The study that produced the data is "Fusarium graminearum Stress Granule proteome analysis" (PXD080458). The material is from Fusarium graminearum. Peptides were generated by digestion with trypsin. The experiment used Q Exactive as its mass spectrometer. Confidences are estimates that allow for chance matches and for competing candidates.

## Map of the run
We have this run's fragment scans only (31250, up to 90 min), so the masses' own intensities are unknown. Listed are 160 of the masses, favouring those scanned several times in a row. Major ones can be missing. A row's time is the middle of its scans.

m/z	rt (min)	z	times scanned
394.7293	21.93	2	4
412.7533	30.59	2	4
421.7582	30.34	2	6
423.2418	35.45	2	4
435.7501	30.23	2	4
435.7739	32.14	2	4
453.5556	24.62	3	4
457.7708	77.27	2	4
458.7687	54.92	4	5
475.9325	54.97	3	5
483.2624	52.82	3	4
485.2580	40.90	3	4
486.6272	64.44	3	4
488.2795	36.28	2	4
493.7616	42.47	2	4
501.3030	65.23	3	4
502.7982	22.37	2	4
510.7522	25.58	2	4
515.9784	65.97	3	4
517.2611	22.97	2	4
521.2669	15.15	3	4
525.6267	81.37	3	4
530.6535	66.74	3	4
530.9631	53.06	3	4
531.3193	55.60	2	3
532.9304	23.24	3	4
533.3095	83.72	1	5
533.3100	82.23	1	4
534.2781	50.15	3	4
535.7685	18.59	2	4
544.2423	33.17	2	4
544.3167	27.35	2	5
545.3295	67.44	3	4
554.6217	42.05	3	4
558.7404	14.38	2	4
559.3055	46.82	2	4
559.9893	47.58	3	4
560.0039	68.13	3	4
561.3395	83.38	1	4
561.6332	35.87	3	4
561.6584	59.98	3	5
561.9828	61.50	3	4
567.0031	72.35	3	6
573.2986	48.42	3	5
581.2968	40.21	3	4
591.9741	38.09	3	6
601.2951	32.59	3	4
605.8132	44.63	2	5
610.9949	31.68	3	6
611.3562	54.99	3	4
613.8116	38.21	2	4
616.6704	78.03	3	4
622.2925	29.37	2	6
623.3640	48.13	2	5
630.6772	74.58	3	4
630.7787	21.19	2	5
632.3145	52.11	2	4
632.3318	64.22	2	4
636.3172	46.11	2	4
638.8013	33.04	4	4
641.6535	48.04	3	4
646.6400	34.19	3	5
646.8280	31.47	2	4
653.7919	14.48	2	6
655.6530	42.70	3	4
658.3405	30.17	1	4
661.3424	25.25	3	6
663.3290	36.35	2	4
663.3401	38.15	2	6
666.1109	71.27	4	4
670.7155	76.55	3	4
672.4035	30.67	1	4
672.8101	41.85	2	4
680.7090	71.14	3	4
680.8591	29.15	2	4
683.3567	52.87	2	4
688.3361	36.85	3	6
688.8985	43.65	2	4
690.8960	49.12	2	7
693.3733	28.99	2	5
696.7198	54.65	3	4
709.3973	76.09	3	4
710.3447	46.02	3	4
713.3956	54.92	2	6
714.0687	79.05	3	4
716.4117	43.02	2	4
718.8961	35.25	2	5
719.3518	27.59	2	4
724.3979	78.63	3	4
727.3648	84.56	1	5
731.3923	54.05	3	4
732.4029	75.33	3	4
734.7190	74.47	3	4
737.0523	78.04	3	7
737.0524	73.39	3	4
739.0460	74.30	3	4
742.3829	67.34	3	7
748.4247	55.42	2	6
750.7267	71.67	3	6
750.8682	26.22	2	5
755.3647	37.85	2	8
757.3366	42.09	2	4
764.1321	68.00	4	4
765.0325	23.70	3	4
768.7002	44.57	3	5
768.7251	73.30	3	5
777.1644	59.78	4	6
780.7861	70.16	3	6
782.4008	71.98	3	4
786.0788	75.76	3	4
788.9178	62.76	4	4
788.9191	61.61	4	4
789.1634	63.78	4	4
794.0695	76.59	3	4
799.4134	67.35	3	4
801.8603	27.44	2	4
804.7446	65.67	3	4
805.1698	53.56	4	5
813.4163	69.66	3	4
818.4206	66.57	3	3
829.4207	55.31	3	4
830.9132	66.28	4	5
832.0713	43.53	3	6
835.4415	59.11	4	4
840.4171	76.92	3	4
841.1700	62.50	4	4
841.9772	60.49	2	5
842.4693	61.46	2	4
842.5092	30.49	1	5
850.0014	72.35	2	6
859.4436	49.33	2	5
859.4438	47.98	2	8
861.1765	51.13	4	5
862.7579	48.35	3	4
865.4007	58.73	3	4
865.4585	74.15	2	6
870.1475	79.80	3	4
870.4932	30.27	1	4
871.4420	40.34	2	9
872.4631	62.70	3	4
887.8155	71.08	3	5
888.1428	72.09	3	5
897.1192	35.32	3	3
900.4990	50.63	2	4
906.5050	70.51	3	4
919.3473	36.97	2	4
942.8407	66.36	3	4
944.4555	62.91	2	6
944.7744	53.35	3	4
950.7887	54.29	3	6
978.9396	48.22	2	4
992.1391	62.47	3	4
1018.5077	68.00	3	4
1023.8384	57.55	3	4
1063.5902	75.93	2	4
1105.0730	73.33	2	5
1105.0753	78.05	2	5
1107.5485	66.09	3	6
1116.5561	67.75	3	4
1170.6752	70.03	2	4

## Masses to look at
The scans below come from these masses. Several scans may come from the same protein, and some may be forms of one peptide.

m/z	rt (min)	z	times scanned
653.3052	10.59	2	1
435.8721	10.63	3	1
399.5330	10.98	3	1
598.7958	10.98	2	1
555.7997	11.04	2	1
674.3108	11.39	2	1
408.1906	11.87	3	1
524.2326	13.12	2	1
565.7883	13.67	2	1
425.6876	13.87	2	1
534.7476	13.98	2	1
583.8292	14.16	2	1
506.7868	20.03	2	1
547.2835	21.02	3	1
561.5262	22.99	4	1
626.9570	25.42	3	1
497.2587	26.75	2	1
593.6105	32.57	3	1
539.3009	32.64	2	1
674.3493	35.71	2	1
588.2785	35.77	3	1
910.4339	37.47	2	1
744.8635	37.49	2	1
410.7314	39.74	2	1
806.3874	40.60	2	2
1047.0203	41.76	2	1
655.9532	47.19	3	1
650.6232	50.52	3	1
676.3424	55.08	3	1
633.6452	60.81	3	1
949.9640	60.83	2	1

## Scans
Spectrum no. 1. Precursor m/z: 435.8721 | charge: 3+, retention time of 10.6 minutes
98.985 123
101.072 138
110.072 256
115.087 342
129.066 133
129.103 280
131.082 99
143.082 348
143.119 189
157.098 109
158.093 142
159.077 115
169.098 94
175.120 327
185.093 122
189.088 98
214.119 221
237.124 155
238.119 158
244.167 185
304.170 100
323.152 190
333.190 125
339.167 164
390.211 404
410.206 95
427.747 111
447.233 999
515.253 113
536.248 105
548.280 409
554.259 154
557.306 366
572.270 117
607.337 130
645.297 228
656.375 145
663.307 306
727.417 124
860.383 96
Fragment assignments: 447.233 (y5), 548.280 (y6), 390.211 (y4), 175.120 (y1), 663.307 (y7), 645.297 (y7-H2O), 323.152 (y7-H2O^2), 339.167 (b4-H2O), 238.119 (b3-H2O), 554.259 (b7-H2O), 158.093 (y1-NH3), 101.072 (internal-GA-CO), 129.066 (internal-GA), 333.190 (y3), 185.093 (b2), 572.270 (b7), 159.077 (internal-SA), 515.253 (b6), 157.098 (a2), 131.082 (internal-SA-CO), 860.383 (y10-H2O), 410.206 (b5-H2O)
Peptide: PSATASGADTGGSAR
Conf.: 0.99
From: J domain-containing protein (FUG_LOCUS55185, A0A2H3G7M6, Gibberella zeae)

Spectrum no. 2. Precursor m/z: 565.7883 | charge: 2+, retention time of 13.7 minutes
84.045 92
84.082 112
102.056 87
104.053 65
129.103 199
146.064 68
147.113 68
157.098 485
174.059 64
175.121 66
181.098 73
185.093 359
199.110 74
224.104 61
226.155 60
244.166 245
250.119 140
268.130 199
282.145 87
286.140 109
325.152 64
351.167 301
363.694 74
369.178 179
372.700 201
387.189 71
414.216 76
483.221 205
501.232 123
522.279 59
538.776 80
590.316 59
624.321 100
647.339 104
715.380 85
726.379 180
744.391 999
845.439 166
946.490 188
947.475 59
Fragment assignments: 744.391 (y8), 157.098 (a2), 185.093 (b2), 244.166 (y2), 372.700 (y8^2), 268.130 (b3-H2O), 129.103 (y1-H2O), 946.490 (y10), 726.379 (y8-H2O), 369.178 (b4-H2O), 845.439 (y9), 501.232 (internal-PGTSGT), 84.082 (imm K-NH3), 286.140 (b3), 647.339 (y7), 414.216 (y9-H2O^2), 199.110 (internal-PT), 363.694 (y8-H2O^2), 181.098 (internal-PT-H2O), 387.189 (b4), 147.113 (y1), 226.155 (y2-H2O), 522.279 (y11^2), 590.316 (y6)
Peptide: SPTTPGTSGTPK
Conf.: 0.99
From: choline-phosphate cytidylyltransferase (FUG_LOCUS179004, A0A2H3H1G3, Gibberella zeae)

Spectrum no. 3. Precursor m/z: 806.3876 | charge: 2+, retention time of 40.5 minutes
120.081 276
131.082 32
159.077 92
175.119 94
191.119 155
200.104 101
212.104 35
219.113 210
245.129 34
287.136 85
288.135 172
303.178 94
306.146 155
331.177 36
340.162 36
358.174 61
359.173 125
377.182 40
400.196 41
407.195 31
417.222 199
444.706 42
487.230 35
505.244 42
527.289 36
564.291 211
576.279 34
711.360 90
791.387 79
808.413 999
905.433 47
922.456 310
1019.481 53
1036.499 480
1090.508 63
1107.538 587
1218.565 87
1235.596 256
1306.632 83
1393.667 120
Fragment assignments: 808.413 (y6), 1107.538 (y9), 1036.499 (y8), 922.456 (y7), 120.081 (imm F), 1235.596 (y10), 564.291 (y4), 219.113 (b2), 417.222 (y3), 288.135 (b3-H2O), 306.146 (b3), 191.119 (a2), 359.173 (b4-H2O), 1393.667 (y12), 200.104 (internal-AQ), 303.178 (y2), 175.119 (y1), 159.077 (internal-AS), 711.360 (y5), 1218.565 (y10-NH3), 287.136 (internal-SAQ), 1306.632 (y11), 791.387 (y6-NH3), 1090.508 (y9-NH3), 358.174 (internal-ASAQ), 1019.481 (y8-NH3), 905.433 (y7-NH3), 505.244 (b5), 400.196 (y3-NH3), 377.182 (b4), 212.104 (internal-NP), 487.230 (b5-H2O), 576.279 (b6), 245.129 (internal-PF), 131.082 (internal-AS-CO)
Peptide: FASAQANNPFFNQR
Conf.: 0.99
From: J domain-containing protein (FUG_LOCUS55185, A0A2H3G7M6, Gibberella zeae)

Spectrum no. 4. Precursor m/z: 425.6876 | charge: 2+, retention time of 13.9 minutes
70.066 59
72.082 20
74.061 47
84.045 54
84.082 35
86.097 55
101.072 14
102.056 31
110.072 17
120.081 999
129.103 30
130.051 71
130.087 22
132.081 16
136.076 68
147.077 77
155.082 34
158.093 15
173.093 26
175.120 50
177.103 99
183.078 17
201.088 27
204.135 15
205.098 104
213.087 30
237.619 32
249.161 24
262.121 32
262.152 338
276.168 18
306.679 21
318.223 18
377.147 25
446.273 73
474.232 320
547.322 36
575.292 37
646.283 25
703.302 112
Fragment assignments: 120.081 (imm F), 262.152 (y2), 474.232 (y4), 703.302 (y7), 205.098 (b2), 177.103 (a2), 70.066 (imm P), 175.120 (y1), 262.121 (b3), 237.619 (y4^2), 213.087 (internal-DP), 646.283 (y6), 377.147 (b4), 158.093 (y1-NH3)
Peptide: FGGDPDSR
Conf.: 0.99
From: J domain-containing protein (FUG_LOCUS55185, A0A2H3G7M6, Gibberella zeae)

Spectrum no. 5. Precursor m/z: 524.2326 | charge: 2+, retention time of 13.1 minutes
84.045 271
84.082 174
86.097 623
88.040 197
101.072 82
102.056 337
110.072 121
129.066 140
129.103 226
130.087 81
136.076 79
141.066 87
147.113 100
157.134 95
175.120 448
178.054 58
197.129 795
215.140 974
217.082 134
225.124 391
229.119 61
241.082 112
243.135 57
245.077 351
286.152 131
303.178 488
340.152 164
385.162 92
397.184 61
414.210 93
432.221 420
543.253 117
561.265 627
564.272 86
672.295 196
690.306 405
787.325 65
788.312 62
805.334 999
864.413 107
Fragment assignments: 805.334 (y6), 215.140 (a2), 561.265 (y4), 86.097 (imm L/I), 303.178 (y2), 175.120 (y1), 432.221 (y3), 690.306 (y5), 225.124 (b2-H2O), 245.077 (internal-DE), 102.056 (a1), 84.045 (imm E-H2O), 88.040 (imm D), 672.295 (y5-H2O), 340.152 (b3-H2O), 217.082 (internal-DE-CO), 286.152 (y2-NH3), 543.253 (y4-H2O), 414.210 (y3-H2O), 101.072 (imm Q), 787.325 (y6-H2O), 788.312 (y6-NH3), 229.119 (internal-LD), 243.135 (b2)
Peptide: ELDEEEQR
Conf.: 0.99
From: choline-phosphate cytidylyltransferase (FUG_LOCUS179004, A0A2H3H1G3, Gibberella zeae)

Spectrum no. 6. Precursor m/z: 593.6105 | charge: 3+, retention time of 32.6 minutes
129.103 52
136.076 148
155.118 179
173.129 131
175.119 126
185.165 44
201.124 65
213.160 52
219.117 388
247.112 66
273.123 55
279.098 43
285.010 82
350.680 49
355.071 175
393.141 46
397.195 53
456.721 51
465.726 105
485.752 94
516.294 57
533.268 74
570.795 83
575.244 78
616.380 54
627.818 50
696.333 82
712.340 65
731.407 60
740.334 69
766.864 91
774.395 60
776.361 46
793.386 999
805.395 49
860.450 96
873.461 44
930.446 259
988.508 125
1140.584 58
Fragment assignments: 793.386 (y6), 219.117 (a2), 930.446 (y7), 136.076 (imm Y), 175.119 (y1), 465.726 (y7^2), 766.864 (y12^2), 570.795 (y9^2), 696.333 (y5), 575.244 (b5-CH4SO), 533.268 (y4), 247.112 (b2), 1140.584 (y9), 397.195 (y6^2), 456.721 (y7-H2O^2), 627.818 (y10^2), 393.141 (internal-YDN), 776.361 (y6-NH3), 279.098 (internal-YD)
Peptide: M(ox)VYDNPLHPYTQER
Conf.: 0.99
From: J domain-containing protein (FUG_LOCUS55185, A0A2H3G7M6, Gibberella zeae)

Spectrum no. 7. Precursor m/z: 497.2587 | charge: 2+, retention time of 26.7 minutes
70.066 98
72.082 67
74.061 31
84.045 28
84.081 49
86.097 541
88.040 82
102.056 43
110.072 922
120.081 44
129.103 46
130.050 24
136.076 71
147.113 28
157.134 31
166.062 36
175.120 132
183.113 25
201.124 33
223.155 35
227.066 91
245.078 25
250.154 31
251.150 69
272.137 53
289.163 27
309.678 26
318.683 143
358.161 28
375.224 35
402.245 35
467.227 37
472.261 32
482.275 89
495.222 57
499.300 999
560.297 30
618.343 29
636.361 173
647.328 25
Fragment assignments: 499.300 (y4), 110.072 (imm H), 86.097 (imm L/I), 636.361 (y5), 318.683 (y5^2), 175.120 (y1), 70.066 (imm P), 227.066 (b2-H2O), 482.275 (y4-NH3), 88.040 (imm D), 251.150 (internal-LH), 495.222 (b4), 272.137 (y2-NH3), 102.056 (a1), 467.227 (a4), 223.155 (internal-LH-CO), 402.245 (y3), 375.224 (y6^2), 250.154 (y4^2), 358.161 (b3), 289.163 (y2), 245.078 (b2), 130.050 (b1)
Peptide: (ac)-SDLHPLNR
Conf.: 0.99
From: Uncharacterized protein (FUG_LOCUS178983, A0A2H3H5A5, Gibberella zeae)

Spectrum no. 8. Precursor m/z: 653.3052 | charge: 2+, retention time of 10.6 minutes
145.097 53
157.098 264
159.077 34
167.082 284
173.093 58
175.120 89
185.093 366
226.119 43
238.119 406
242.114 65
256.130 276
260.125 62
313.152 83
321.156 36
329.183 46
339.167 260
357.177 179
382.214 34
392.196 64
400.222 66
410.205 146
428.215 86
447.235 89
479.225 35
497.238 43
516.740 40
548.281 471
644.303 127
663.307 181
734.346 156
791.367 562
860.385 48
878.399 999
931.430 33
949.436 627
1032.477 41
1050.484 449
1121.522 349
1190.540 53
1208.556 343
The same neutral mass as scan 1, in a different charge state and at about the same time. The peaks in common include scan 1's b2, y1, y5, y6 and y7.
Fragment assignments: 878.399 (y10), 949.436 (y11), 791.367 (y9), 548.281 (y6), 1050.484 (y12), 238.119 (b3-H2O), 185.093 (b2), 1121.522 (y13), 1208.556 (y14), 167.082 (b2-H2O), 256.130 (b3), 157.098 (a2), 339.167 (b4-H2O), 663.307 (y7), 357.177 (b4), 734.346 (y8), 410.205 (b5-H2O), 644.303 (p-H2O^2), 447.235 (y5), 175.120 (y1), 428.215 (b5), 400.222 (a5), 242.114 (internal-SAT-H2O), 260.125 (internal-SAT), 173.093 (internal-AT), 145.097 (internal-AT-CO), 1190.540 (y14-H2O), 860.385 (y10-H2O), 329.183 (a4), 497.238 (b6-H2O), 1032.477 (y12-H2O), 516.740 (y12-H2O^2), 159.077 (internal-SA), 931.430 (y11-H2O)
Peptide: PSATASGADTGGSAR
Conf.: 0.99
From: J domain-containing protein (FUG_LOCUS55185, A0A2H3G7M6, Gibberella zeae)

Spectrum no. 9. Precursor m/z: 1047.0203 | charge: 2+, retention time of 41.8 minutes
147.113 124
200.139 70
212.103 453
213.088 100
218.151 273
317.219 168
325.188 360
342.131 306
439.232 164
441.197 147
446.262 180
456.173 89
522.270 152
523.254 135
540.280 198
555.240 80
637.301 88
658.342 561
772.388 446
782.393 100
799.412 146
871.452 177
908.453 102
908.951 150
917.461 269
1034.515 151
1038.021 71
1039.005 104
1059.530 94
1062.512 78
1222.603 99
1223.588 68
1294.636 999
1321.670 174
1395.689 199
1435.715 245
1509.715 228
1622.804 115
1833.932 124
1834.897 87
Fragment assignments: 1294.636 (y11), 658.342 (y6), 212.103 (internal-PN), 772.388 (y7), 325.188 (internal-PNL), 342.131 (internal-PDE), 218.151 (y2), 917.461 (y16^2), 1435.715 (b12), 1509.715 (y13), 1395.689 (y12), 540.280 (internal-PNLNT), 446.262 (y4), 871.452 (y8), 1321.670 (b11), 317.219 (y3), 439.232 (internal-PNLN), 1034.515 (y9), 908.951 (y16-NH3^2), 441.197 (internal-PDEV), 799.412 (b7), 523.254 (internal-PYYV), 147.113 (y1), 1833.932 (y16), 1622.804 (y14), 908.453 (y16-H2O^2), 213.088 (internal-PD), 782.393 (b7-NH3), 1222.603 (b10), 1059.530 (b9), 456.173 (internal-NPDE), 637.301 (internal-PYYVN), 1038.021 (p-H2O^2), 200.139 (y2-H2O)
Peptide: KMPNLNTPYYVNPDEVAK
Conf.: 0.99
From: J domain-containing protein (FUG_LOCUS55185, A0A2H3G7M6, Gibberella zeae)

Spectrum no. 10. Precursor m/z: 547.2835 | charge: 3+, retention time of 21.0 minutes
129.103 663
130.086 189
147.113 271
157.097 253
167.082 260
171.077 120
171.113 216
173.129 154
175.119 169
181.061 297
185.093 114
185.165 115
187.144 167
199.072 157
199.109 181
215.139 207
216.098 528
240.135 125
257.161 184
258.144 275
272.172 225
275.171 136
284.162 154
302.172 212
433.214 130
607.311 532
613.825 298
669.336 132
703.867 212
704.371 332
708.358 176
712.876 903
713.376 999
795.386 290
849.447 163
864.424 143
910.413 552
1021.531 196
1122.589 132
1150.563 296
Fragment assignments: 713.376 (y13^2), 129.103 (y1-H2O), 704.371 (y13-H2O^2), 147.113 (y1), 703.867 (b13^2), 1021.531 (y9), 130.086 (y1-NH3), 708.358 (y6), 284.162 (a3)
Peptide: DVPGHIEIAVVEM(ox)SK
Conf.: 0.70
From: Uncharacterized protein (MDCFG202_LOCUS495890, A0A9N8WWX8, Gibberella zeae), if the peptide is right

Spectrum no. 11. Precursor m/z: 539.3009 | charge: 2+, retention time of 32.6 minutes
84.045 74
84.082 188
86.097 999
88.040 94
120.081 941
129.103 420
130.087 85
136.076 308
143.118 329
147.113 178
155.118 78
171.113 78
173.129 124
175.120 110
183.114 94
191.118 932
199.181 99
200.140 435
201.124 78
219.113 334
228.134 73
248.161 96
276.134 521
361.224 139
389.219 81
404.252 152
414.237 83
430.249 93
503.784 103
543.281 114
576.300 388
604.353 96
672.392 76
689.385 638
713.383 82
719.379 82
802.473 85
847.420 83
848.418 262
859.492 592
Fragment assignments: 86.097 (imm L/I), 120.081 (imm F), 191.118 (a2), 689.385 (y6), 859.492 (y8), 276.134 (b3), 129.103 (y1-H2O), 576.300 (y5), 219.113 (b2), 143.118 (internal-GI-CO), 84.082 (imm K-NH3), 147.113 (y1), 404.252 (y3), 361.224 (a4), 503.784 (y9^2), 88.040 (imm D), 430.249 (y8^2), 130.087 (y1-NH3), 802.473 (y7), 414.237 (internal-LGDK), 389.219 (b4), 171.113 (internal-GI), 84.045 (imm E-H2O)
Peptide: AFGILGDKEK
Conf.: 0.99
From: J domain-containing protein (FUG_LOCUS55185, A0A2H3G7M6, Gibberella zeae)

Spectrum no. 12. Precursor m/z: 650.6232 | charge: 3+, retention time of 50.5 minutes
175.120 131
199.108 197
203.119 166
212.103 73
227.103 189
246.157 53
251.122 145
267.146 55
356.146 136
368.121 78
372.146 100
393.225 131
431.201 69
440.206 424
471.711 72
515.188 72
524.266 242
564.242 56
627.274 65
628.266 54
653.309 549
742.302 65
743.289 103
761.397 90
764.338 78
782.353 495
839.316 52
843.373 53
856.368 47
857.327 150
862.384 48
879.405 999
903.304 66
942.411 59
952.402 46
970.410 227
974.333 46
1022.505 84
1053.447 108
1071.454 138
Fragment assignments: 879.405 (y7), 653.309 (y5), 782.353 (y6), 440.206 (y7^2), 524.266 (y4), 970.410 (b9), 199.108 (internal-TP), 227.103 (internal-PE), 857.327 (b8), 1071.454 (b10), 356.146 (internal-PEE), 393.225 (y3), 175.120 (y1), 1053.447 (b10-H2O), 368.121 (internal-HDD), 764.338 (y6-H2O), 212.103 (b3), 515.188 (internal-FHDD), 431.201 (y7-H2O^2), 627.274 (b6), 742.302 (b7), 942.411 (a9), 246.157 (y2), 839.316 (b8-H2O), 862.384 (y7-NH3), 952.402 (b9-H2O)
Peptide: GGPMFHDDLTPEEMFAR
Conf.: 0.99
From: J domain-containing protein (FUG_LOCUS55185, A0A2H3G7M6, Gibberella zeae)

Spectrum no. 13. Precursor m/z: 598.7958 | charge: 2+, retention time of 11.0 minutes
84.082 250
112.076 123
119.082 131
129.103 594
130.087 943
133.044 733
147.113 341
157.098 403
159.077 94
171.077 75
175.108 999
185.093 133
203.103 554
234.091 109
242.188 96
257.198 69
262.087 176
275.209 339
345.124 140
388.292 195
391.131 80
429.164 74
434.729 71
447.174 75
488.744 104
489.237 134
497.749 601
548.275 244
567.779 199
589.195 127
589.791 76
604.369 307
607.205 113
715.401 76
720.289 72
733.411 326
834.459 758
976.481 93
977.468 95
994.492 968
Fragment assignments: 175.108 (a2), 994.492 (y8), 130.087 (y1-NH3), 834.459 (y7), 133.044 (imm C(cam)), 497.749 (y8^2), 129.103 (y1-H2O), 203.103 (b2), 147.113 (y1), 275.209 (y2), 733.411 (y6), 604.369 (y5), 84.082 (imm K-NH3), 548.275 (y9^2), 388.292 (y3), 262.087 (internal-TC(cam)), 345.124 (b3-H2O), 489.237 (y8-NH3^2), 185.093 (b2-H2O), 234.091 (internal-TC(cam)-CO), 488.744 (y8-H2O^2), 242.188 (internal-IK), 977.468 (y8-NH3), 976.481 (y8-H2O), 391.131 (internal-C(cam)TE), 589.791 (p-H2O^2), 715.401 (y6-H2O), 447.174 (internal-TESE), 257.198 (y2-H2O)
Peptide: TTC(cam)TESEIKK
Conf.: 0.99
From: J domain-containing protein (FUG_LOCUS55185, A0A2H3G7M6, Gibberella zeae)

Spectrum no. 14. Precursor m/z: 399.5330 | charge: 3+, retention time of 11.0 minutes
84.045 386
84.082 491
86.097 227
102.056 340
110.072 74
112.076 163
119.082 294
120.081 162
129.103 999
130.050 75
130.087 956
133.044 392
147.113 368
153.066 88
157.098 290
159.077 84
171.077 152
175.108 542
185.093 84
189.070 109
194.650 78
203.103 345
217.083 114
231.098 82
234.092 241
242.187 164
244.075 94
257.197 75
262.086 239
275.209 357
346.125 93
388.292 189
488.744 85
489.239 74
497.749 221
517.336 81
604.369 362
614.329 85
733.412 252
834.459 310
The same neutral mass as scan 13, at another charge and at about the same time. Recurring here: that scan's b2, y1, y2, y3, y5, y6, y7 and y8^2.
Fragment assignments: 129.103 (y1-H2O), 130.087 (y1-NH3), 175.108 (a2), 84.082 (imm K-NH3), 133.044 (imm C(cam)), 84.045 (imm E-H2O), 147.113 (y1), 604.369 (y5), 275.209 (y2), 203.103 (b2), 102.056 (imm E), 834.459 (y7), 733.412 (y6), 234.092 (internal-TC(cam)-CO), 262.086 (internal-TC(cam)), 86.097 (imm L/I), 497.749 (y8^2), 388.292 (y3), 242.187 (internal-IK), 217.083 (internal-ES), 244.075 (internal-TC(cam)-H2O), 346.125 (internal-ESE), 488.744 (y8-H2O^2), 185.093 (b2-H2O), 231.098 (internal-TE), 517.336 (y4), 194.650 (y3^2), 257.197 (y2-H2O), 489.239 (y8-NH3^2)
Peptide: TTC(cam)TESEIKK
Conf.: 0.99
From: J domain-containing protein (FUG_LOCUS55185, A0A2H3G7M6, Gibberella zeae)

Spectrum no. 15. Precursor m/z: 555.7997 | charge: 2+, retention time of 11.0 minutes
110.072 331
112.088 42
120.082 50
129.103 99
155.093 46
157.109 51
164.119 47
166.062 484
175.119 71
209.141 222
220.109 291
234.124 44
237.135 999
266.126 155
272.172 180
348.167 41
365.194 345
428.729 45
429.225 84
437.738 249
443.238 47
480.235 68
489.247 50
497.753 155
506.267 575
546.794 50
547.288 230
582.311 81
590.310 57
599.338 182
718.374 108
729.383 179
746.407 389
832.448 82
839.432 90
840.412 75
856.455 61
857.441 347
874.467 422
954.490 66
Fragment assignments: 237.135 (b2), 506.267 (y9^2), 874.467 (y8), 746.407 (y7), 857.441 (y8-NH3), 365.194 (b3), 110.072 (imm H), 437.738 (y8^2), 547.288 (p-NH3^2), 209.141 (a2), 599.338 (y6), 272.172 (y2), 729.383 (y7-NH3), 266.126 (internal-HQ), 497.753 (y9-NH3^2), 839.432 (b8), 429.225 (y8-NH3^2), 582.311 (y6-NH3), 175.119 (y1), 157.109 (y1-H2O), 546.794 (p-H2O^2), 120.082 (imm F), 112.088 (imm R-NH3), 348.167 (b3-NH3)
Peptide: VHQFGGGRPR
Conf.: 0.99
From: J domain-containing protein (FUG_LOCUS55185, A0A2H3G7M6, Gibberella zeae)

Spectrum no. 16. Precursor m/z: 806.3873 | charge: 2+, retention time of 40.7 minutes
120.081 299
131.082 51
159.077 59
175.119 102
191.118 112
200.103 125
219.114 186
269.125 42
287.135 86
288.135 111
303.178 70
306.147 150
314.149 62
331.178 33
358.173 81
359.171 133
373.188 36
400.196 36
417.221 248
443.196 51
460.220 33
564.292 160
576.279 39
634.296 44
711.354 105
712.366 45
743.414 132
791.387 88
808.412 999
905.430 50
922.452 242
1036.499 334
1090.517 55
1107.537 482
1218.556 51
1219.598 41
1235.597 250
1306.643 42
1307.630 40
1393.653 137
The same precursor as scan 3 and at about the same time. Recurring here: scan 3's y5, y6, y7, y8, y9, y10, y11 and y12.
Fragment assignments: 808.412 (y6), 1107.537 (y9), 1036.499 (y8), 120.081 (imm F), 1235.597 (y10), 417.221 (y3), 922.452 (y7), 219.114 (b2), 564.292 (y4), 306.147 (b3), 1393.653 (y12), 359.171 (b4-H2O), 200.103 (internal-AQ), 191.118 (a2), 288.135 (b3-H2O), 711.354 (y5), 175.119 (y1), 791.387 (y6-NH3), 287.135 (internal-SAQ), 358.173 (internal-ASAQ), 303.178 (y2), 314.149 (internal-QAN), 159.077 (internal-AS), 1090.517 (y9-NH3), 131.082 (internal-AS-CO), 1218.556 (y10-NH3), 905.430 (y7-NH3), 634.296 (internal-PFFNQ), 269.125 (internal-SAQ-H2O), 1306.643 (y11), 576.279 (b6), 400.196 (y3-NH3)
Peptide: FASAQANNPFFNQR
Conf.: 0.99
From: J domain-containing protein (FUG_LOCUS55185, A0A2H3G7M6, Gibberella zeae)

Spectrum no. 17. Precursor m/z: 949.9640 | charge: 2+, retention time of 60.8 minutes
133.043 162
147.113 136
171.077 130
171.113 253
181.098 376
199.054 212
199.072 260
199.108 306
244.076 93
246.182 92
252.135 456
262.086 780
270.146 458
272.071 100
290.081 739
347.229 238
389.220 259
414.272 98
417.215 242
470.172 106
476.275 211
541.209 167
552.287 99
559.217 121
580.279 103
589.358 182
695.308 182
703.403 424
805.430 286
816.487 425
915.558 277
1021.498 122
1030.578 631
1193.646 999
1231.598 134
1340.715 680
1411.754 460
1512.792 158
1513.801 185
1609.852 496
Fragment assignments: 1193.646 (y10), 262.086 (a2), 290.081 (b2), 1340.715 (y11), 1030.578 (y9), 1609.852 (y14), 1411.754 (y12), 270.146 (internal-PTA), 252.135 (internal-PTA-H2O), 816.487 (y7), 703.403 (y6), 181.098 (internal-PT-H2O), 199.108 (internal-PT), 805.430 (y14^2), 915.558 (y8), 171.113 (internal-PT-CO), 417.215 (internal-PTAF), 347.229 (y3), 476.275 (y4), 1513.801 (y13+i), 589.358 (y5), 695.308 (internal-PTAFYD), 541.209 (b5-H2O), 133.043 (a1), 1512.792 (y13), 147.113 (y1), 559.217 (b5), 470.172 (b4-H2O), 580.279 (internal-PTAFY), 272.071 (b2-H2O), 246.182 (y2)
Peptide: C(cam)EPTAFYDVLNLETVK
Conf.: 0.99
From: J domain-containing protein (FUG_LOCUS55185, A0A2H3G7M6, Gibberella zeae)

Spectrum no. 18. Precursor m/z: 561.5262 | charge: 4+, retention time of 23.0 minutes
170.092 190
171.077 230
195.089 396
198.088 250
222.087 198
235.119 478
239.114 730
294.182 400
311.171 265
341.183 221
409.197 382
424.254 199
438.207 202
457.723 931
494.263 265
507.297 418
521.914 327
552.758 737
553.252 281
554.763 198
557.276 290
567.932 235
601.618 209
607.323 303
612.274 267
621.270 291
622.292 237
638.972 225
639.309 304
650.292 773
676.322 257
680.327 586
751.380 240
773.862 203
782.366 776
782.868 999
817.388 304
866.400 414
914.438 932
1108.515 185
Fragment assignments: 782.868 (y14^2+i), 914.438 (y8), 457.723 (y8^2), 782.366 (y14^2), 650.292 (internal-PDKN(deam)GH), 239.114 (internal-TH), 680.327 (y6), 235.119 (internal-HP), 294.182 (y2), 195.089 (internal-GH), 409.197 (y7^2), 521.914 (y14^3), 639.309 (y17^3+i), 817.388 (y7), 557.276 (p-NH3^4), 612.274 (y11^2), 311.171 (b3-H2O), 494.263 (y4), 676.322 (y12^2), 198.088 (b2-H2O), 638.972 (y17^3), 341.183 (internal-PDK), 438.207 (internal-KN(deam)GH), 424.254 (b4-H2O), 554.763 (y10^2), 1108.515 (y10)
Peptide: QSLLTHPDKN(deam)GHPHADEAFK
Conf.: 0.98
From: J domain-containing protein (FUG_LOCUS55185, A0A2H3G7M6, Gibberella zeae)

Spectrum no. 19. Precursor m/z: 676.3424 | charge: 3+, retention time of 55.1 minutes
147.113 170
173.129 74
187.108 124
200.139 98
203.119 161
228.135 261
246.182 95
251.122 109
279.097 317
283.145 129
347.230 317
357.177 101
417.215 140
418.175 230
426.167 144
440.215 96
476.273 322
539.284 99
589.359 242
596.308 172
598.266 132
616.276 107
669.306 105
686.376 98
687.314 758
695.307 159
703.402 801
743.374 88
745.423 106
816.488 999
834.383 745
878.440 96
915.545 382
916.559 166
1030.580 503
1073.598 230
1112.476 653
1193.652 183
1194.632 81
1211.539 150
Relative to scan 17, the neutral mass is about 128.09 Da heavier. Shared peaks include scan 17's y3, y4, y5, y6, y7, y8, y9 and y10. Shifted by that mass: that scan's b2 to 418.175 (b3 here), b5 to 687.314 (b6 here).
Fragment assignments: 816.488 (y7), 703.402 (y6), 687.314 (b6), 834.383 (b7), 1112.476 (b9), 1030.580 (y9), 915.545 (y8), 476.273 (y4), 279.097 (internal-YD), 347.230 (y3), 228.135 (internal-LN), 589.359 (y5), 418.175 (b3), 1193.652 (y10), 147.113 (y1), 695.307 (internal-PTAFYD), 1211.539 (b10), 426.167 (internal-FYD), 417.215 (internal-PTAF), 598.266 (b5-H2O), 616.276 (b5), 669.306 (b6-H2O), 357.177 (internal-NLE), 686.376 (y6-NH3), 200.139 (internal-LN-CO), 246.182 (y2)
Peptide: KC(cam)EPTAFYDVLNLETVK
Conf.: 0.99
From: J domain-containing protein (FUG_LOCUS55185, A0A2H3G7M6, Gibberella zeae)

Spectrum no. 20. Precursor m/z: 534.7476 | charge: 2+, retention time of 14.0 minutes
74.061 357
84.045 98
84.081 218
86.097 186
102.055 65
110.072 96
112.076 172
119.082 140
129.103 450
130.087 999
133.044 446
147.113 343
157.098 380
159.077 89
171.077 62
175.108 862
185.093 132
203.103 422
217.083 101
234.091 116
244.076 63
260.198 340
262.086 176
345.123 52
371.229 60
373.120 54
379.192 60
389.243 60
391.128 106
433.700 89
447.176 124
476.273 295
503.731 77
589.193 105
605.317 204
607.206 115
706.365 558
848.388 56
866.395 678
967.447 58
Against scan 13, this peptide measures about 128.10 Da lighter. Shared peaks include scan 13's b2 and y1. Shifted by that mass: scan 13's y3 to 260.198 (y2 here), y5 to 476.273 (y4 here), y6 to 605.317 (y5 here), y7 to 706.365 (y6 here), y8 to 866.395 (y7 here).
Fragment assignments: 130.087 (y1-NH3), 175.108 (a2), 866.395 (y7), 706.365 (y6), 129.103 (y1-H2O), 133.044 (imm C(cam)), 203.103 (b2), 74.061 (a1), 147.113 (y1), 260.198 (y2), 476.273 (y4), 84.081 (imm K-NH3), 605.317 (y5), 86.097 (imm L/I), 262.086 (internal-TC(cam)), 185.093 (b2-H2O), 447.176 (internal-TESE), 234.091 (internal-TC(cam)-CO), 391.128 (internal-C(cam)TE), 217.083 (internal-ES), 84.045 (imm E-H2O), 433.700 (y7^2), 102.055 (imm E), 244.076 (internal-TC(cam)-H2O), 389.243 (y3), 371.229 (y3-H2O), 967.447 (y8), 848.388 (y7-H2O), 373.120 (internal-C(cam)TE-H2O), 345.123 (b3-H2O)
Peptide: TTC(cam)TESEIK
Conf.: 0.99
From: J domain-containing protein (FUG_LOCUS55185, A0A2H3G7M6, Gibberella zeae)

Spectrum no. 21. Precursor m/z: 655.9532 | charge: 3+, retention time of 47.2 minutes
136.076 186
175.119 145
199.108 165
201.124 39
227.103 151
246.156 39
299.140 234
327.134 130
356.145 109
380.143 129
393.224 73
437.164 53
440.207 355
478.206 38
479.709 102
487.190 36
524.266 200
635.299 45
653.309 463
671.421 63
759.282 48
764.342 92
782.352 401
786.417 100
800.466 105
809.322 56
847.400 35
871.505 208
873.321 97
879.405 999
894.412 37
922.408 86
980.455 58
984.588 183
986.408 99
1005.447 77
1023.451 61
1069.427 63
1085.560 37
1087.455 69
Against scan 12, the neutral mass is about 15.99 Da heavier. Shared peaks include that scan's y1, y2, y3, y4, y5, y6, y7 and y7^2. Shifted by that mass: that scan's b8 to 873.321, b9 to 986.408, b10 to 1087.455.
Fragment assignments: 879.405 (y7), 653.309 (y5), 782.352 (y6), 440.207 (y7^2), 524.266 (y4), 199.108 (internal-TP), 227.103 (internal-PE), 175.119 (y1), 356.145 (internal-PEE), 986.408 (b9), 873.321 (b8), 764.342 (y6-H2O), 922.408 (b9-CH4SO), 393.224 (y3), 1087.455 (b10), 1023.451 (b10-CH4SO), 980.455 (y8), 809.322 (b8-CH4SO), 437.164 (b8^2), 759.282 (internal-PM(ox)FHDD), 635.299 (y5-H2O), 246.156 (y2), 487.190 (internal-PEEM)
Peptide: GGPM(ox)FHDDLTPEEMFAR
Conf.: 0.99
From: J domain-containing protein (FUG_LOCUS55185, A0A2H3G7M6, Gibberella zeae)
Likely co-fragmented peptide: YYLAEAQLALR/2 at m/z 655.86, with 327.134 (b2), 671.421 (y6), 800.466 (y7), 871.505 (y8), 984.588 (y9)

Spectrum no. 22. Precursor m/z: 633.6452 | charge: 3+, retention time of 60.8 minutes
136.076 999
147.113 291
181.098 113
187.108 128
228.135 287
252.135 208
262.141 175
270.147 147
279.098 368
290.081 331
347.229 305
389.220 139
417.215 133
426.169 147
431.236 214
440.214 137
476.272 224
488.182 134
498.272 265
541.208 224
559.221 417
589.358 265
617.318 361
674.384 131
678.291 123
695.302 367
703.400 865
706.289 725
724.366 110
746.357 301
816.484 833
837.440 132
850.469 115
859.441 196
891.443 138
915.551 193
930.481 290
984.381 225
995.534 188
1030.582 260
Same neutral mass as scan 17, at another charge and at about the same time. The peaks in common include that scan's y1, y3, y4, y5, y6, y7, y8 and y9.
Fragment assignments: 136.076 (imm Y), 703.400 (y6), 816.484 (y7), 706.289 (b6), 559.221 (b5), 279.098 (internal-YD), 695.302 (internal-PTAFYD), 290.081 (b2), 347.229 (y3), 147.113 (y1), 228.135 (internal-LN), 589.358 (y5), 1030.582 (y9), 984.381 (b8), 541.208 (b5-H2O), 476.272 (y4), 252.135 (internal-PTA-H2O), 915.551 (y8), 426.169 (internal-FYD), 270.147 (internal-PTA), 488.182 (b4), 417.215 (internal-PTAF), 678.291 (a6)
Peptide: C(cam)EPTAFYDVLNLETVK
Conf.: 0.99
From: J domain-containing protein (FUG_LOCUS55185, A0A2H3G7M6, Gibberella zeae)

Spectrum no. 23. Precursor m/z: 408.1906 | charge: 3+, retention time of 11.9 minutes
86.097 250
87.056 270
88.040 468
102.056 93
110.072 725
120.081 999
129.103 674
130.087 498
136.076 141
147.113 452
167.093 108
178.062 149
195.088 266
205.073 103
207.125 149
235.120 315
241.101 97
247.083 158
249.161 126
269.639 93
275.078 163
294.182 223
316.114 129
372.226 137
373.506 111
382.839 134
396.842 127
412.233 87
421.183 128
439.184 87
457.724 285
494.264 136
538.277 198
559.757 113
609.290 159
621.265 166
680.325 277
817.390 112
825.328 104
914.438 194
Against scan 18, the neutral mass is about 1020.53 Da lighter. The peaks in common include scan 18's y2, y4, y6, y7, y8 and y8^2.
Fragment assignments: 120.081 (imm F), 110.072 (imm H), 129.103 (y1-H2O), 130.087 (y1-NH3), 88.040 (imm D), 147.113 (y1), 235.120 (internal-HP), 457.724 (y8^2), 680.325 (y6), 87.056 (a1), 195.088 (internal-GH), 294.182 (y2), 914.438 (y8), 621.265 (internal-PHADEA), 609.290 (y5), 207.125 (internal-HP-CO), 494.264 (y4), 316.114 (internal-ADE), 421.183 (internal-PHAD), 817.390 (y7), 167.093 (internal-GH-CO), 102.056 (imm E)
Peptide: NGHPHADEAFK
Conf.: 0.99
From: J domain-containing protein (FUG_LOCUS55185, A0A2H3G7M6, Gibberella zeae)

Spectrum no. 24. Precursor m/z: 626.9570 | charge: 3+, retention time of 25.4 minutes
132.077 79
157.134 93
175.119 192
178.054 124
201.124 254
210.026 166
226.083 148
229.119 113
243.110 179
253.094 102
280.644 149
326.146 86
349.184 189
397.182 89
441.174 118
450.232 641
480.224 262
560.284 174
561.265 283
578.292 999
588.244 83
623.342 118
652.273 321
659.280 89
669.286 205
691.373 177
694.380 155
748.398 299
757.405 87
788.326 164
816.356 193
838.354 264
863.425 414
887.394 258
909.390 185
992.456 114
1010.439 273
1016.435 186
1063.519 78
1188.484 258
Fragment assignments: 578.292 (y5), 450.232 (y4), 863.425 (y8), 748.398 (y7), 561.265 (y5-NH3), 1188.484 (b11), 887.394 (b8), 201.124 (a2), 669.286 (b6), 816.356 (b7), 175.119 (y1), 349.184 (y3), 1016.435 (b9), 691.373 (y6), 560.284 (y5-H2O), 280.644 (y5-H2O^2), 441.174 (internal-STHD), 229.119 (b2), 253.094 (internal-HD), 326.146 (internal-STH)
Peptide: VESTHDFAEN(deam)GIQTSSR
Conf.: 0.90
From: choline-phosphate cytidylyltransferase (FUG_LOCUS179004, A0A2H3H1G3, Gibberella zeae)

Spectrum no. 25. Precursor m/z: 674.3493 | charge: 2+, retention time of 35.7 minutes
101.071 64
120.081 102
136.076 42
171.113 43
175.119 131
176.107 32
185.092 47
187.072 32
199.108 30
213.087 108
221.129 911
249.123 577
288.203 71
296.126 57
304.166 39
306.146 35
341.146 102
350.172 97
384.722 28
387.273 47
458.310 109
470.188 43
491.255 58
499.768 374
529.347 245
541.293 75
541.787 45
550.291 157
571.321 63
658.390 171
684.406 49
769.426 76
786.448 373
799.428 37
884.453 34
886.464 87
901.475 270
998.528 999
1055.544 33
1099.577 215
Fragment assignments: 998.528 (y9), 221.129 (a2), 249.123 (b2), 499.768 (y9^2), 786.448 (y7), 901.475 (y8), 529.347 (y5), 1099.577 (y10), 658.390 (y6), 550.291 (y10^2), 175.119 (y1), 458.310 (y4), 213.087 (internal-PD), 341.146 (internal-PDQ), 120.081 (imm F), 350.172 (b3), 769.426 (y7-NH3), 288.203 (y2), 101.071 (imm Q), 491.255 (y9-NH3^2), 185.092 (internal-PD-CO), 387.273 (y3), 171.113 (internal-AV), 470.188 (internal-PDQE), 884.453 (y8-NH3), 199.108 (internal-TP), 384.722 (y7-H2O^2)
Peptide: TFTPDQEAAVIR
Conf.: 0.99
From: J domain-containing protein (FUG_LOCUS55185, A0A2H3G7M6, Gibberella zeae)
Likely co-fragmented peptide: DANYSDLPEVAR/2 at m/z 675.32, with 187.072 (b2), 571.321 (y5), 684.406 (y6), 799.428 (y7), 886.464 (y8)

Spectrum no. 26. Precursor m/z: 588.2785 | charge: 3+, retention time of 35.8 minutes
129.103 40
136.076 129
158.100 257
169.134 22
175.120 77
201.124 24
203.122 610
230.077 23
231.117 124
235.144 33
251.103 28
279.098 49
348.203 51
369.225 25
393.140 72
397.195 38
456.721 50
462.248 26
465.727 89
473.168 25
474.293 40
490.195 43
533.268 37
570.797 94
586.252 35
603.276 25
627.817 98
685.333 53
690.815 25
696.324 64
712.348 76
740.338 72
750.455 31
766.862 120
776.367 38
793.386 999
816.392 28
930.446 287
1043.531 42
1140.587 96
Compared with scan 6, this peptide measures about 16.00 Da lighter. Recurring here: that scan's y6, y6^2, y7, y7^2, y9, y9^2, y10^2 and y12^2. Moved by the same mass: scan 6's b2 to 231.117.
Fragment assignments: 793.386 (y6), 203.122 (a2), 930.446 (y7), 136.076 (imm Y), 231.117 (b2), 766.862 (y12^2), 627.817 (y10^2), 1140.587 (y9), 570.797 (y9^2), 465.727 (y7^2), 175.120 (y1), 393.140 (internal-YDN), 685.333 (y11^2), 348.203 (internal-PLH), 456.721 (y7-H2O^2), 279.098 (internal-YD), 490.195 (internal-YDNP), 1043.531 (y8), 776.367 (y6-NH3), 397.195 (y6^2), 533.268 (y4), 816.392 (y13^2), 251.103 (internal-YD-CO), 462.248 (internal-NPLH), 230.077 (internal-DN)
Peptide: MVYDNPLHPYTQER
Conf.: 0.99
From: J domain-containing protein (FUG_LOCUS55185, A0A2H3G7M6, Gibberella zeae)

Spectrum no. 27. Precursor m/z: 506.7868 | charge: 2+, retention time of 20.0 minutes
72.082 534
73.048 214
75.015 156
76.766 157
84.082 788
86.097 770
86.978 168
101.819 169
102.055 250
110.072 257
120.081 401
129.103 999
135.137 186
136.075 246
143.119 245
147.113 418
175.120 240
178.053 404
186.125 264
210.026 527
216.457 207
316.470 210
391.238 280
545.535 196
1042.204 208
Fragment assignments: none made
Peptide: not identified

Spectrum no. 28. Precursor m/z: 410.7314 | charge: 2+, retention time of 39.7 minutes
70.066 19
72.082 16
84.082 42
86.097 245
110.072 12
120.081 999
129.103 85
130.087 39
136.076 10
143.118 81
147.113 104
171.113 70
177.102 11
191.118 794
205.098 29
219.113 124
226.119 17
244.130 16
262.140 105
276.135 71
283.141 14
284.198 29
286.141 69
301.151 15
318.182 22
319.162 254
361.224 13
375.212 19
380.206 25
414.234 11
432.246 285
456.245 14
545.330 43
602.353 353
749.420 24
Relative to scan 11, the neutral mass is about 257.14 Da lighter. Shared peaks include scan 11's b2, b3 and y1. Shifted by that mass, divided by the ion's charge: scan 11's y5 to 319.162 (y3 here), y6 to 432.246 (y4 here), y7 to 545.330 (y5 here), y8 to 602.353 (y6 here), y9^2 to 375.212 (y7^2 here).
Fragment assignments: 120.081 (imm F), 191.118 (a2), 602.353 (y6), 432.246 (y4), 319.162 (y3), 86.097 (imm L/I), 219.113 (b2), 262.140 (y2), 147.113 (y1), 129.103 (y1-H2O), 143.118 (internal-GI-CO), 276.135 (b3), 171.113 (internal-GI), 286.141 (internal-LGD), 545.330 (y5), 84.082 (imm K-NH3), 130.087 (y1-NH3), 205.098 (internal-FG), 284.198 (internal-GIL), 749.420 (y7), 318.182 (internal-FGI), 375.212 (y7^2), 244.130 (y2-H2O), 301.151 (y3-H2O), 414.234 (y4-H2O), 177.102 (internal-FG-CO)
Peptide: AFGILGDK
Conf.: 0.99
From: J domain-containing protein (FUG_LOCUS55185, A0A2H3G7M6, Gibberella zeae)

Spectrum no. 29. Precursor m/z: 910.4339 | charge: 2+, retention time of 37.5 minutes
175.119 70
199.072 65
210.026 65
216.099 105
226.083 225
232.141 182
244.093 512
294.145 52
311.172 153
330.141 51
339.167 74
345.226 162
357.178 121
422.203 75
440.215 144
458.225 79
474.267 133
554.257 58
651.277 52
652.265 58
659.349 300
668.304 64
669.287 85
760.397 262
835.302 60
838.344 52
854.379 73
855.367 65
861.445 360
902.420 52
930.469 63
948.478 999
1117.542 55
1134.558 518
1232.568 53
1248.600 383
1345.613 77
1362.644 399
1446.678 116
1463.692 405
Fragment assignments: 948.478 (y9), 1134.558 (y10), 244.093 (b2), 1463.692 (y13), 1362.644 (y12), 1248.600 (y11), 861.445 (y8), 659.349 (y6), 760.397 (y7), 226.083 (b2-H2O), 232.141 (y2), 345.226 (y3), 440.215 (b4-H2O), 474.267 (y4), 357.178 (b3), 1446.678 (y13-NH3), 216.099 (a2), 669.287 (b6-NH3), 458.225 (b4), 1345.613 (y12-NH3), 339.167 (b3-H2O), 854.379 (b7-H2O), 175.119 (y1), 855.367 (b7-NH3), 668.304 (b6-H2O), 930.469 (y9-H2O), 554.257 (b5-H2O), 330.141 (internal-TNN)
Peptide: ENITNNWSTTGQELGR
Conf.: 0.99
From: choline-phosphate cytidylyltransferase (FUG_LOCUS179004, A0A2H3H1G3, Gibberella zeae)

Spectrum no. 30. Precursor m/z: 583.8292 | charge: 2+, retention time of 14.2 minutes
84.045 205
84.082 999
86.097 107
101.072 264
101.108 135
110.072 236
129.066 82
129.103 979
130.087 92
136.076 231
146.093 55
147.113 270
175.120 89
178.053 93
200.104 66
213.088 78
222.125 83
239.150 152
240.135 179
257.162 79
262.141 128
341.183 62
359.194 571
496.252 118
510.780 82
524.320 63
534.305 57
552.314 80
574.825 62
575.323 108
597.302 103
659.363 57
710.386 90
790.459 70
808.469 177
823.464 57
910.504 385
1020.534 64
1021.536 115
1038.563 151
Fragment assignments: 84.082 (imm K-NH3), 129.103 (y1-H2O), 359.194 (y3), 910.504 (y8), 147.113 (y1), 101.072 (imm Q), 110.072 (imm H), 84.045 (imm Q-NH3), 240.135 (b2-NH3), 808.469 (b7), 239.150 (b2-H2O), 1038.563 (y9), 101.108 (a1), 262.141 (y2), 496.252 (y4), 1021.536 (y9-NH3), 575.323 (p-NH3^2), 86.097 (imm L/I), 597.302 (y5), 130.087 (y1-NH3), 710.386 (y6), 510.780 (b9^2), 257.162 (b2), 213.088 (internal-PD), 790.459 (b7-H2O), 341.183 (y3-H2O), 574.825 (p-H2O^2), 823.464 (y7)
Peptide: KQSLLTHPDK
Conf.: 0.99
From: J domain-containing protein (FUG_LOCUS55185, A0A2H3G7M6, Gibberella zeae)

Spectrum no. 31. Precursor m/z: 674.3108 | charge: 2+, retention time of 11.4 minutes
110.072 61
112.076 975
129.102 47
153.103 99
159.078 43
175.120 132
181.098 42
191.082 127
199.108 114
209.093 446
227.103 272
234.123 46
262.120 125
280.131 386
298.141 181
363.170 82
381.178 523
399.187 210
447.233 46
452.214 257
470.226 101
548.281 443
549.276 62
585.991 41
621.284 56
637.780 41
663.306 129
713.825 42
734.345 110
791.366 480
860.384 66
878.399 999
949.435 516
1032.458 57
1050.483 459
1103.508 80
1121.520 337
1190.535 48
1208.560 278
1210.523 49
Relative to scan 8, this peptide measures about 42.01 Da heavier. Shared peaks include that scan's y7, y8, y9, y10, y11, y12, y13 and y14. Shifted by that mass: scan 8's b2 to 227.103, b3 to 298.141, b4 to 399.187, b5 to 470.226.
Fragment assignments: 878.399 (y10), 112.076 (a1), 381.178 (b4-H2O), 949.435 (y11), 791.366 (y9), 1050.483 (y12), 209.093 (b2-H2O), 548.281 (y6), 280.131 (b3-H2O), 1121.520 (y13), 1208.560 (y14), 227.103 (b2), 452.214 (b5-H2O), 399.187 (b4), 298.141 (b3), 175.120 (y1), 663.306 (y7), 199.108 (a2), 734.345 (y8), 470.226 (b5), 1103.508 (y13-H2O), 860.384 (y10-H2O), 1190.535 (y14-H2O), 447.233 (y5), 159.078 (internal-SA)
Peptide: (ac)-PSATASGADTGGSAR
Conf.: 0.99
From: J domain-containing protein (FUG_LOCUS55185, A0A2H3G7M6, Gibberella zeae)

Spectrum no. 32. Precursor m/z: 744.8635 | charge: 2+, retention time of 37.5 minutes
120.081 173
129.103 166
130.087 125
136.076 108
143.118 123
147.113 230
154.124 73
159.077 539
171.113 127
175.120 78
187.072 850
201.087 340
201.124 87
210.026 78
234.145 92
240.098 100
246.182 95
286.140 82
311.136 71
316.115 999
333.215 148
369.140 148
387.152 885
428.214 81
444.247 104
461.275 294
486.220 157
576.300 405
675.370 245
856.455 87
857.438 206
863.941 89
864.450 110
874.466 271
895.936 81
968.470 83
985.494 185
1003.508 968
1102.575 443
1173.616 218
Fragment assignments: 316.115 (b3), 1003.508 (y9), 387.152 (b4), 187.072 (b2), 159.077 (a2), 1102.575 (y10), 576.300 (y5), 201.087 (internal-AE), 461.275 (y4), 874.466 (y8), 675.370 (y6), 147.113 (y1), 1173.616 (y11), 857.438 (y8-NH3), 985.494 (y9-H2O), 129.103 (y1-H2O), 486.220 (b5), 333.215 (y3), 369.140 (b4-H2O), 171.113 (internal-AV), 130.087 (y1-NH3), 143.118 (internal-AV-CO), 444.247 (y4-NH3), 246.182 (y2), 856.455 (y8-H2O), 286.140 (internal-AVD), 428.214 (internal-AVEQ)
Peptide: DAEAVEQAVDQSVK
Conf.: 0.99
From: Uncharacterized protein (FUG_LOCUS178983, A0A2H3H5A5, Gibberella zeae)

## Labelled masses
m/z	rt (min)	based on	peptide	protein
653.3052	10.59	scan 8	PSATASGADTGGSAR	J domain-containing protein (A0A2H3G7M6)
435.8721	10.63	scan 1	PSATASGADTGGSAR	J domain-containing protein (A0A2H3G7M6)
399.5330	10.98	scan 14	TTC(cam)TESEIKK	J domain-containing protein (A0A2H3G7M6)
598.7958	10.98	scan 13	TTC(cam)TESEIKK	J domain-containing protein (A0A2H3G7M6)
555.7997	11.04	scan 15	VHQFGGGRPR	J domain-containing protein (A0A2H3G7M6)
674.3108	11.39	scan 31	(ac)-PSATASGADTGGSAR	J domain-containing protein (A0A2H3G7M6)
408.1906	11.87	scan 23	NGHPHADEAFK	J domain-containing protein (A0A2H3G7M6)
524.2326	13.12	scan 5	ELDEEEQR	choline-phosphate cytidylyltransferase (A0A2H3H1G3)
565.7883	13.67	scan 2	SPTTPGTSGTPK	choline-phosphate cytidylyltransferase (A0A2H3H1G3)
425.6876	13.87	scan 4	FGGDPDSR	J domain-containing protein (A0A2H3G7M6)
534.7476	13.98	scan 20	TTC(cam)TESEIK	J domain-containing protein (A0A2H3G7M6)
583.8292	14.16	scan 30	KQSLLTHPDK	J domain-containing protein (A0A2H3G7M6)
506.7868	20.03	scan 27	unlabelled	-
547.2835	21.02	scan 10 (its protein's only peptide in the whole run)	DVPGHIEIAVVEM(ox)SK (uncertain)	Uncharacterized protein (A0A9N8WWX8), if the peptide is right (rests on one peptide)
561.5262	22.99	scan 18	QSLLTHPDKN(deam)GHPHADEAFK	J domain-containing protein (A0A2H3G7M6)
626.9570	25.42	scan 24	VESTHDFAEN(deam)GIQTSSR	choline-phosphate cytidylyltransferase (A0A2H3H1G3)
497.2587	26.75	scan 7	(ac)-SDLHPLNR	Uncharacterized protein (A0A2H3H5A5)
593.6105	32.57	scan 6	M(ox)VYDNPLHPYTQER	J domain-containing protein (A0A2H3G7M6)
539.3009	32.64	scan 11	AFGILGDKEK	J domain-containing protein (A0A2H3G7M6)
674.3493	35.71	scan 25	TFTPDQEAAVIR	J domain-containing protein (A0A2H3G7M6)
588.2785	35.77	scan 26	MVYDNPLHPYTQER	J domain-containing protein (A0A2H3G7M6)
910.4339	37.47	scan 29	ENITNNWSTTGQELGR	choline-phosphate cytidylyltransferase (A0A2H3H1G3)
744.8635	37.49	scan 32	DAEAVEQAVDQSVK	Uncharacterized protein (A0A2H3H5A5)
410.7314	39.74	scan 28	AFGILGDK	J domain-containing protein (A0A2H3G7M6)
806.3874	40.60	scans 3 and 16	FASAQANNPFFNQR	J domain-containing protein (A0A2H3G7M6)
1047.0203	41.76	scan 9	KMPNLNTPYYVNPDEVAK	J domain-containing protein (A0A2H3G7M6)
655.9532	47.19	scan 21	GGPM(ox)FHDDLTPEEMFAR	J domain-containing protein (A0A2H3G7M6)
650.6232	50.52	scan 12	GGPMFHDDLTPEEMFAR	J domain-containing protein (A0A2H3G7M6)
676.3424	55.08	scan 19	KC(cam)EPTAFYDVLNLETVK	J domain-containing protein (A0A2H3G7M6)
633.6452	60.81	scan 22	C(cam)EPTAFYDVLNLETVK	J domain-containing protein (A0A2H3G7M6)
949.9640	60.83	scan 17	C(cam)EPTAFYDVLNLETVK	J domain-containing protein (A0A2H3G7M6)

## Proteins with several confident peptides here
- Scans 1, 3, 4, 6, 8, 9, 11, 12, 13, 14, 15, 16, 17, 18, 19, 20, 21, 22, 23, 25, 26, 28, 30 and 31: 17 peptides of J domain-containing protein (FUG_LOCUS55185, A0A2H3G7M6, Gibberella zeae). These scans cover residues 2-16, 28-39, 42-68, 72-92, 97-106, 113-134, 142-158, 195-204 and 258-289 of its 360 residues.
- Scans 2, 5, 24 and 29: 4 peptides of choline-phosphate cytidylyltransferase (FUG_LOCUS179004, A0A2H3H1G3, Gibberella zeae). These scans cover residues 20-36, 104-111, 316-331 and 359-370 of its 432 residues.
- Scans 7 and 32: 2 peptides of Uncharacterized protein (FUG_LOCUS178983, A0A2H3H5A5, Gibberella zeae). These scans cover residues 2-9 and 94-107 of its 294 residues.